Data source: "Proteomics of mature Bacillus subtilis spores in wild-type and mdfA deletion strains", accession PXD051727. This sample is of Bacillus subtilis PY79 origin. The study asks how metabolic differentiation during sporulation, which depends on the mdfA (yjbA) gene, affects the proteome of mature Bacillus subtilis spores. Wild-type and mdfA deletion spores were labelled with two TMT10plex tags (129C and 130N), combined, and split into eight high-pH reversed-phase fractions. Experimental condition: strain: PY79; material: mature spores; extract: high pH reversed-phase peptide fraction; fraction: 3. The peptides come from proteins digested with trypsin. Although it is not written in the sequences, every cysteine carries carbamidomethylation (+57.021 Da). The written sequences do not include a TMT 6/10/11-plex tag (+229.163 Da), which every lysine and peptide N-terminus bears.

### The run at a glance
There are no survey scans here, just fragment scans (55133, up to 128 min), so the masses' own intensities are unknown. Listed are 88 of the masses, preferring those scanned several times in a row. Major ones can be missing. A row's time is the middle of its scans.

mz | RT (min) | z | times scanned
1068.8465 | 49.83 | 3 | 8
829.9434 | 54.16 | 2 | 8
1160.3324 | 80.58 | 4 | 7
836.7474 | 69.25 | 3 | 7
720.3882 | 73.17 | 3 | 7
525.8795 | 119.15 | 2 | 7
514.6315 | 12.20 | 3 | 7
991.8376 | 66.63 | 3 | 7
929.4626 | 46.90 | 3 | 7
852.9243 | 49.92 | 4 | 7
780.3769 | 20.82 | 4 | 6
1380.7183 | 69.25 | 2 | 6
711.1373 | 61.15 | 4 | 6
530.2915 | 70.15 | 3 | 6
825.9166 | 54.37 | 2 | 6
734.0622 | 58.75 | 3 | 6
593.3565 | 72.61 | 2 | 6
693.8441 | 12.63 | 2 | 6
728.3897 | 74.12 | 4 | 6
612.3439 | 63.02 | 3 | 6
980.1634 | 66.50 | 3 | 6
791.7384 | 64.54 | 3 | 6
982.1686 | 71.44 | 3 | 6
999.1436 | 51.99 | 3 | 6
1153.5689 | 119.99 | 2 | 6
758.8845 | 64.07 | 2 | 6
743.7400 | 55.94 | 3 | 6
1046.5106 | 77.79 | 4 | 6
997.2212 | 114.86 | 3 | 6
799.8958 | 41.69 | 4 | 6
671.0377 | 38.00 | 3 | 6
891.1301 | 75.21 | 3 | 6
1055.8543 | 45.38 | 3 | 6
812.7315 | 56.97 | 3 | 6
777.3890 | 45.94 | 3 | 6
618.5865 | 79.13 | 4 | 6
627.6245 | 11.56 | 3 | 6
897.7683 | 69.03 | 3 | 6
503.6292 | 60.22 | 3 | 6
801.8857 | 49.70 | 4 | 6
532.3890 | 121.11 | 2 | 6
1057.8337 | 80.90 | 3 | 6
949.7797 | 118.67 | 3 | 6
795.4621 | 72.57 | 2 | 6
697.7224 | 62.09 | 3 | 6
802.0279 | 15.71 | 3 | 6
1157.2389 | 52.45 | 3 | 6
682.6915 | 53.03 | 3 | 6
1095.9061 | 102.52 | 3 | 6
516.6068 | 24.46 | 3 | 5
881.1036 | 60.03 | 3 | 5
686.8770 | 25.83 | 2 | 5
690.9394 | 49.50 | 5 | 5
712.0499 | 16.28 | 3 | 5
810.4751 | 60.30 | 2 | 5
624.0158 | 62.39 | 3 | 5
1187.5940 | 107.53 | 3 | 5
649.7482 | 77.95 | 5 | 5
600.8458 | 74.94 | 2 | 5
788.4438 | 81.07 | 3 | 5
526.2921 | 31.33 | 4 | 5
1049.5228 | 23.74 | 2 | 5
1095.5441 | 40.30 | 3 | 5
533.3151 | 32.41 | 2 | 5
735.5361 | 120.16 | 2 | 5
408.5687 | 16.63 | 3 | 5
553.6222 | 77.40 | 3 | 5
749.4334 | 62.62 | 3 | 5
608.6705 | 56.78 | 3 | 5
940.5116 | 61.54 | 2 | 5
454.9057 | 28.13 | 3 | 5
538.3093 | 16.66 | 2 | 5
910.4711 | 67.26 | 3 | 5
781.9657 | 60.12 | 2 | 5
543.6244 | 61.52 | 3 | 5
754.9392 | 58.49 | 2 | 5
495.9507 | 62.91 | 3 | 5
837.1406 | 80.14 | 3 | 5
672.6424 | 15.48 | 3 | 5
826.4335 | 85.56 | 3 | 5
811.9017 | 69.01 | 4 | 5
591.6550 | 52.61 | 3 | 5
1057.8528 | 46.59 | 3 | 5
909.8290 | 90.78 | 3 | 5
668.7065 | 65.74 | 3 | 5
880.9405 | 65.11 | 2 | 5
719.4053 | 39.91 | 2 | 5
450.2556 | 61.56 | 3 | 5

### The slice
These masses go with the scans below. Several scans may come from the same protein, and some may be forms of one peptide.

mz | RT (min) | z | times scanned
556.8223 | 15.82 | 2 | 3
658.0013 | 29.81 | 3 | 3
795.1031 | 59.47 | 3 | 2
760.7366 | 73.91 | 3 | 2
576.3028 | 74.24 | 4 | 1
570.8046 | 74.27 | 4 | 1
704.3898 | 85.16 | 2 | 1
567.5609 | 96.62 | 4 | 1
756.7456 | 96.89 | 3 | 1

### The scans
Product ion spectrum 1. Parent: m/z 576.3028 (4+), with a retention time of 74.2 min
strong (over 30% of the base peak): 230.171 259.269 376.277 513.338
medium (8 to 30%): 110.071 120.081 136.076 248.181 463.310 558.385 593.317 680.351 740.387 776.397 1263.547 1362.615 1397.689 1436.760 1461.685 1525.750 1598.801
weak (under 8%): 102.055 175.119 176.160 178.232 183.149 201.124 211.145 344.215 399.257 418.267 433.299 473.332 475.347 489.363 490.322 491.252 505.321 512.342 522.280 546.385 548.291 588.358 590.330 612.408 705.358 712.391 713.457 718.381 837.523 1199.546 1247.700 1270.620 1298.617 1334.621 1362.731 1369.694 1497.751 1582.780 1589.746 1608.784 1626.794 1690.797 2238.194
Peak annotations: y1 +K at 376.277, y2 +H at 513.338, y3 +V at 612.408, y4 +T at 713.457, y9 at 1247.700, y10 +D at 1362.731, b4 at 680.351, b9 at 1263.547, b10 +V at 1362.615, b11 +V at 1461.685, b12 +Q at 1589.746, b13 +T at 1690.797, b9-CH4SO at 1199.546, b10-CH4SO at 1298.617, b11-CH4SO at 1397.689, b12-CH4SO at 1525.750, b13-CH4SO at 1626.794, a10 at 1334.621, imm H at 110.071, imm F at 120.081, tag ion at 230.171
Likeliest peptide: TSFDM[Oxidation]IDGEVVQTVHK with a sodium ion in place of a proton (+21.982 Da); the site is not settled - fairly high, 90%
From: Surfactin synthase subunit 2 (srfAB, Q04747)

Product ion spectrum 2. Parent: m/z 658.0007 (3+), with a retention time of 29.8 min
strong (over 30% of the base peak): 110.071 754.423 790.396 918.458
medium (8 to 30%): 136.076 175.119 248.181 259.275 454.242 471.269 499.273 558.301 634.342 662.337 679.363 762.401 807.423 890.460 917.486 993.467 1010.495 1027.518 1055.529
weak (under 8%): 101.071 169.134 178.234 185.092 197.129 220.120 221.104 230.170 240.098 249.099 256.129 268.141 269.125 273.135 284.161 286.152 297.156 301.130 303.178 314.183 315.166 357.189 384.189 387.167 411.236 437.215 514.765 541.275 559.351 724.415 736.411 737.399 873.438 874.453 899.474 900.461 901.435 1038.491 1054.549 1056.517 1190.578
Peak annotations: -
Likeliest peptide: no peptide assigned

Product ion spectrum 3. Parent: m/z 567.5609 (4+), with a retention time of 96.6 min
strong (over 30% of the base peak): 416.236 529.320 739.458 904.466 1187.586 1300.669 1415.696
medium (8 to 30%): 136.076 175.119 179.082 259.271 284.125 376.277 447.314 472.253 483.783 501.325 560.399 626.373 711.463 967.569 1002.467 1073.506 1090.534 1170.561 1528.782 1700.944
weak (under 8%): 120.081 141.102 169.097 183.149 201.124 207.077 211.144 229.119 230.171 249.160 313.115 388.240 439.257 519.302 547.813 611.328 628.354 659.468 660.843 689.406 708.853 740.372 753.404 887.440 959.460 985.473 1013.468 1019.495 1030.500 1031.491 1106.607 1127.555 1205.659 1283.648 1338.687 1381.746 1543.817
Peak annotations: y1 +R at 175.119, y4 +PAE at 472.253, y5 +R at 628.354, y7 +FE at 904.466, y8 +D at 1019.495, y9 +A at 1090.534, y10 +P at 1187.586, y11 +L at 1300.669, y12 +D at 1415.696, y13 +L at 1528.782, b2 +GE at 416.236, b3 +L at 529.320, b4 +P at 626.373, b5 +I at 739.458, b7 +LD at 967.569, y5-NH3 at 611.328, y6-NH3 at 740.372, y7-NH3 at 887.440, y8-NH3 at 1002.467, y9-NH3 at 1073.506, y10-NH3 at 1170.561, y11-NH3 at 1283.648, a2 at 388.240, a3 at 501.325, a5 at 711.463, internal PA-CO at 141.102, internal PA at 169.097, internal LP-CO at 183.149, internal LD-CO at 201.124, internal LP at 211.144, internal LD at 229.119, internal PAD at 284.125, internal PILD at 439.257, imm F at 120.081, tag ion at 230.171
Likeliest peptide: GELPILDLPADFERPAER - high, 99%
From: Surfactin synthase subunit 2 (srfAB, Q04747)

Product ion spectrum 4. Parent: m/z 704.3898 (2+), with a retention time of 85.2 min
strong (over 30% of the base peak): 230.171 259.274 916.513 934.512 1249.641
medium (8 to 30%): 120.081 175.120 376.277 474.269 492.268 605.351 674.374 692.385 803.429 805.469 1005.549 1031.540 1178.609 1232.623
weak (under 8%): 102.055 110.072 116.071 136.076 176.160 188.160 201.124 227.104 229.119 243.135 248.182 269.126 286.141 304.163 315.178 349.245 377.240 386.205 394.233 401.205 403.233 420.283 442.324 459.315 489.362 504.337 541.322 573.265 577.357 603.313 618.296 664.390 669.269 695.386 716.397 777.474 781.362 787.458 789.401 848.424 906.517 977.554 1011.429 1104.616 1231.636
Peak annotations: y1 +R at 175.120, y2 +E at 304.163, y3 +V at 403.233, y4 +A at 474.269, y5 +E at 603.313, y6 +L at 716.397, y7 +S at 803.429, y8 +L at 916.513, y9 +D at 1031.540, b1 +F at 377.240, b2 +D at 492.268, b3 +L at 605.351, b4 +S at 692.385, b5 +L at 805.469, b6 +E at 934.512, b7 +A at 1005.549, b8 +V at 1104.616, y3-NH3 at 386.205, b4-H2O at 674.374, b5-H2O at 787.458, a1 at 349.245, a3 at 577.357, a4 at 664.390, a5 at 777.474, a6 at 906.517, a7 at 977.554, parent-H2O++ at 695.386, internal LS at 201.124, internal DL at 229.119, internal LE at 243.135, internal SLEA at 401.205, imm E at 102.055, imm F at 120.081, tag ion at 230.171
Likeliest peptide: FDLSLEAVER - high, 99%
From: Surfactin synthase subunit 2 (srfAB, Q04747)

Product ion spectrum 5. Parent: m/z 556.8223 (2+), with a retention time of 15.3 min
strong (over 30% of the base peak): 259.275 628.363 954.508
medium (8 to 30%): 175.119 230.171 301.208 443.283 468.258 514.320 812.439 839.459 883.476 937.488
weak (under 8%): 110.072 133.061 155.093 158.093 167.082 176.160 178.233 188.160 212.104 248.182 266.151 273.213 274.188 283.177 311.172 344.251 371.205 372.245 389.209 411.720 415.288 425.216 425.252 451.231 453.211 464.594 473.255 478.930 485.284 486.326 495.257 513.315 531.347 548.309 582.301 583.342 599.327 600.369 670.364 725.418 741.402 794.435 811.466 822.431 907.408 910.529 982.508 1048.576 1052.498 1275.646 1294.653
Peak annotations: y1 +R at 175.119, y2 +V at 274.188, y4 +PN at 485.284, y5 +N at 599.327, y6 +A at 670.364, y7 +A at 741.402, y7++ at 371.205, y8 +A at 812.439, b1 +A at 301.208, b2 +A at 372.245, b3 +A at 443.283, b4 +A at 514.320, b5 +N at 628.363, b6 +P at 725.418, b7 +N at 839.459, y1-NH3 at 158.093, y4-NH3 at 468.258, y5-NH3 at 582.301, b7-NH3 at 822.431, a1 at 273.213, a2 at 344.251, a3 at 415.288, a4 at 486.326, a5 at 600.369, a7 at 811.466, parent-NH3++ at 548.309, internal PNV at 311.172, internal NPNV at 425.216, tag ion at 230.171
Likeliest peptide: AAAANPNVR - high, 99%
From: Surfactin synthase subunit 2 (srfAB, Q04747)

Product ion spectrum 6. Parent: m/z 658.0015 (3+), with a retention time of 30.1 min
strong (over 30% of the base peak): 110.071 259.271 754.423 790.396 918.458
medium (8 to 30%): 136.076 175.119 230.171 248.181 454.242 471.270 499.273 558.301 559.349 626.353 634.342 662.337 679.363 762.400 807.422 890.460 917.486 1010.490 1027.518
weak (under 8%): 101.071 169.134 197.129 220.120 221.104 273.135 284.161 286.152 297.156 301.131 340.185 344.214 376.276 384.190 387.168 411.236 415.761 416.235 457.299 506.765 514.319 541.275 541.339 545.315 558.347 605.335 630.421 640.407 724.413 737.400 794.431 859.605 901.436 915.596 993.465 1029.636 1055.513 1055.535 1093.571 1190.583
Peak annotations: -
Likeliest peptide: none found

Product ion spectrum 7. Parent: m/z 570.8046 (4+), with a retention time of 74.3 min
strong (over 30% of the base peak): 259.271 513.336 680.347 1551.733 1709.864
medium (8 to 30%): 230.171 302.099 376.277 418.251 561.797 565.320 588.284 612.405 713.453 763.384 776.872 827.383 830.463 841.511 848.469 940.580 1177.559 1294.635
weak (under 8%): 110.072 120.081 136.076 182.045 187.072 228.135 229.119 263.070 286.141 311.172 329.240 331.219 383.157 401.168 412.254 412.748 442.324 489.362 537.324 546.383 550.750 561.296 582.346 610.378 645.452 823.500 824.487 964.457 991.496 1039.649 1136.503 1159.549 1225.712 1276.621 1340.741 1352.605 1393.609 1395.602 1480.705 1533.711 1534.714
Against scan 1, the neutral mass is about 21.99 Da lighter. Recurring here: that scan's b4, y1, y2, y3 and y4. Shifted by that mass: that scan's y9 to 1225.712, y10 to 1340.741.
Peak annotations: y1 +K at 376.277, y2 +H at 513.336, y3 +V at 612.405, y4 +T at 713.453, y5 +Q at 841.511, y6 +V at 940.580, y7 +V at 1039.649, y9 +GE at 1225.712, y10 +D at 1340.741, b1 +T at 331.219, b2 +S at 418.251, b3 +F at 565.320, b4 +D at 680.347, b5 +M[Oxidation] at 827.383, y5-H2O at 823.500, y5-NH3 at 824.487, y5-H2O++ at 412.254, y5-NH3++ at 412.748, b5-CH4SO at 763.384, b7-CH4SO at 991.496, b9-CH4SO at 1177.559, b10-CH4SO at 1276.621, a3 at 537.324, internal GE at 187.072, internal VQ at 228.135, internal ID at 229.119, internal DM[Oxidation] at 263.070, internal IDG at 286.141, internal DGE at 302.099, internal DGEV at 401.168, imm H at 110.072, imm F at 120.081, tag ion at 230.171
Likeliest peptide: TSFDM[Oxidation]IDGEVVQTVHK - high, 99%
From: Surfactin synthase subunit 2 (srfAB, Q04747)

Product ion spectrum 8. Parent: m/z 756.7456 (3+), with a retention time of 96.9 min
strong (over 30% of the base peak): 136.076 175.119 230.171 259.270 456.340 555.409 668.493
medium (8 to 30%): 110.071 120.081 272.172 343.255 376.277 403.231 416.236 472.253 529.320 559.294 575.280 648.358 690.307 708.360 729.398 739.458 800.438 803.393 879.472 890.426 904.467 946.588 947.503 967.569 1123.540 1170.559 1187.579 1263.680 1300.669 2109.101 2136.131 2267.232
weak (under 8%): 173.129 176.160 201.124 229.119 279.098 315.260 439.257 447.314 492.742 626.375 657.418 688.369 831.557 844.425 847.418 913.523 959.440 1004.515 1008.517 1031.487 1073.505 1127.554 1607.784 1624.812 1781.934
Peak annotations: y1 +R at 175.119, y4 +PAE at 472.253, y7 +FER at 904.467, y10 +PAD at 1187.579, y11 +L at 1300.669, b2 +GE at 416.236, b3 +L at 529.320, b4 +P at 626.375, b5 +I at 739.458, b7 +LD at 967.569, y9-NH3 at 1073.505, y10-NH3 at 1170.559, parent at 2267.232, internal PILD at 439.257, imm F at 120.081, tag ion at 230.171
Likeliest peptide: GELPILDLPADFERPAER via the M+1 peak - high, 99%
From: Surfactin synthase subunit 2 (srfAB, Q04747)

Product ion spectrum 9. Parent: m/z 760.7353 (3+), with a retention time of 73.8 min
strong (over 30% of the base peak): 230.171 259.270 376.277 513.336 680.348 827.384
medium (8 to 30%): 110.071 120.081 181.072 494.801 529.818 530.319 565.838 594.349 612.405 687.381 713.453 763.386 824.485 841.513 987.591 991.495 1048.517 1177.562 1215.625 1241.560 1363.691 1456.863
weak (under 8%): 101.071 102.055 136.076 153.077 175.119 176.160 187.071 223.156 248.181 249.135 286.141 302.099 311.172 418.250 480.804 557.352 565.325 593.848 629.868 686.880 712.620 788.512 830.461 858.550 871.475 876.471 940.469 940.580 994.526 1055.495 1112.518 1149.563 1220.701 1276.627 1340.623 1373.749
The same neutral mass as scan 7, in a different charge state and at about the same time. Shared peaks include that scan's b4, b5, y1, y2, y3, y4, y5 and y6.
Peak annotations: y1 +K at 376.277, y2 +H at 513.336, y3 +V at 612.405, y4 +T at 713.453, y5 +Q at 841.513, y6 +V at 940.580, b2 +TS at 418.250, b3 +F at 565.325, b4 +D at 680.348, b5 +M[Oxidation] at 827.384, b6 +I at 940.469, b7 +D at 1055.495, b8 +G at 1112.518, b9 +E at 1241.560, b10 +V at 1340.623, y5-NH3 at 824.485, b5-CH4SO at 763.386, b6-CH4SO at 876.471, b7-CH4SO at 991.495, b8-CH4SO at 1048.517, b9-CH4SO at 1177.562, b10-CH4SO at 1276.627, internal IDG at 286.141, internal DGE at 302.099, imm Q at 101.071, imm E at 102.055, imm H at 110.071, imm F at 120.081, tag ion at 230.171
Likeliest peptide: TSFDM[Oxidation]IDGEVVQTVHK - high, 99%
From: Surfactin synthase subunit 2 (srfAB, Q04747)

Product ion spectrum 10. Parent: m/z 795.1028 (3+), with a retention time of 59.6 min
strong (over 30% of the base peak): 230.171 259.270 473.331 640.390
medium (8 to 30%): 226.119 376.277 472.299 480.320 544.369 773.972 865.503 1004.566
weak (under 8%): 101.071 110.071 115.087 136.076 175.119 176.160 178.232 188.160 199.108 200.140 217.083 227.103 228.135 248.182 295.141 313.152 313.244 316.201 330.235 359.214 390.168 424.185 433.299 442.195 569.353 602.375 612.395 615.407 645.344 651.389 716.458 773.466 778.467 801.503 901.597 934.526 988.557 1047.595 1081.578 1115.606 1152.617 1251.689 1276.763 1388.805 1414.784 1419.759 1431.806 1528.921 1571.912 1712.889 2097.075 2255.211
Peak annotations: y1 +K at 376.277, y2 +P at 473.331, y3 +A at 544.369, y4 +A at 615.407, y5 +Y at 778.467, y7 +PE at 1004.566, b1 +E at 359.214, b2 +L at 472.299, b3 +P at 569.353, b4 +A at 640.390, b6 +PQ at 865.503, b8 +SE at 1081.578, b9 +A at 1152.617, b10 +V at 1251.689, y8-NH3 at 1115.606, b7-H2O at 934.526, a4 at 612.395, internal PE-CO at 199.108, internal VQ-CO at 200.140, internal SE at 217.083, internal PQ at 226.119, internal PE at 227.103, internal VQ at 228.135, internal PQS-H2O at 295.141, internal PQS at 313.152, internal PEY at 390.168, internal PQSE at 442.195, imm Q at 101.071, imm Y at 136.076, tag ion at 230.171
Likeliest peptide: ELPAPQSEAVQPEYAAPK - high, 99%
From: Surfactin synthase subunit 2 (srfAB, Q04747)

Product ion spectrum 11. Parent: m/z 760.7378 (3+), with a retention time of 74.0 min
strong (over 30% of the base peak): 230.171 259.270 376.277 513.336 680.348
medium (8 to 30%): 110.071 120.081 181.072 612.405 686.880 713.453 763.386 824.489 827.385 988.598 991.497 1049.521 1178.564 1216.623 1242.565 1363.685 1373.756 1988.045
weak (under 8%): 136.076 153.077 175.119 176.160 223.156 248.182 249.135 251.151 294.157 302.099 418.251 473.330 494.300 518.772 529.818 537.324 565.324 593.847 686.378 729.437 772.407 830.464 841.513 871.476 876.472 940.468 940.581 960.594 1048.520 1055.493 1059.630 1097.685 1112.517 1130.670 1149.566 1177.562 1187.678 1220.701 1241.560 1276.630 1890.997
Same neutral mass as scan 7, at another charge and at about the same time. Recurring here: that scan's b4, b5, y1, y2, y3, y4, y5 and y6.
Peak annotations: y1 +K at 376.277, y2 +H at 513.336, y3 +V at 612.405, y4 +T at 713.453, y5 +Q at 841.513, y6 +V at 940.581, b2 +TS at 418.251, b3 +F at 565.324, b4 +D at 680.348, b5 +M[Oxidation] at 827.385, b6 +I at 940.468, b7 +D at 1055.493, b8 +G at 1112.517, b9 +E at 1241.560, y5-NH3 at 824.489, b5-CH4SO at 763.386, b6-CH4SO at 876.472, b7-CH4SO at 991.497, b8-CH4SO at 1048.520, b9-CH4SO at 1177.562, b10-CH4SO at 1276.630, a3 at 537.324, internal DGE at 302.099, imm H at 110.071, imm F at 120.081, tag ion at 230.171, b8-CH4SO M+1 at 1049.521
Likeliest peptide: TSFDM[Oxidation]IDGEVVQTVHK - high, 99%
From: Surfactin synthase subunit 2 (srfAB, Q04747)

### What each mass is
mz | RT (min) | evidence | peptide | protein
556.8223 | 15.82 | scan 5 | AAAANPNVR | srfAB
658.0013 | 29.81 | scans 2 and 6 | unknown | -
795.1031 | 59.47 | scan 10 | ELPAPQSEAVQPEYAAPK | srfAB
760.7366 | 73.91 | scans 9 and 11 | TSFDM[Oxidation]IDGEVVQTVHK | srfAB
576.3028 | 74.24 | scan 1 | TSFDM[Oxidation]IDGEVVQTVHK with a sodium ion in place of a proton (+21.982 Da) (unlocalised) | srfAB
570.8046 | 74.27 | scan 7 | TSFDM[Oxidation]IDGEVVQTVHK | srfAB
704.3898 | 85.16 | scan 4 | FDLSLEAVER | srfAB
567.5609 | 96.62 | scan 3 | GELPILDLPADFERPAER | srfAB
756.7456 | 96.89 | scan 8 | GELPILDLPADFERPAER via the M+1 peak | srfAB

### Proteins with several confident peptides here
- Scans 1, 3, 4, 5, 7, 8, 9, 10 and 11: 5 peptides of Surfactin synthase subunit 2 (srfAB, Q04747). These scans cover residues 950-967, 1113-1128, 1240-1257, 1419-1428 and 1461-1469 of its 3583 residues.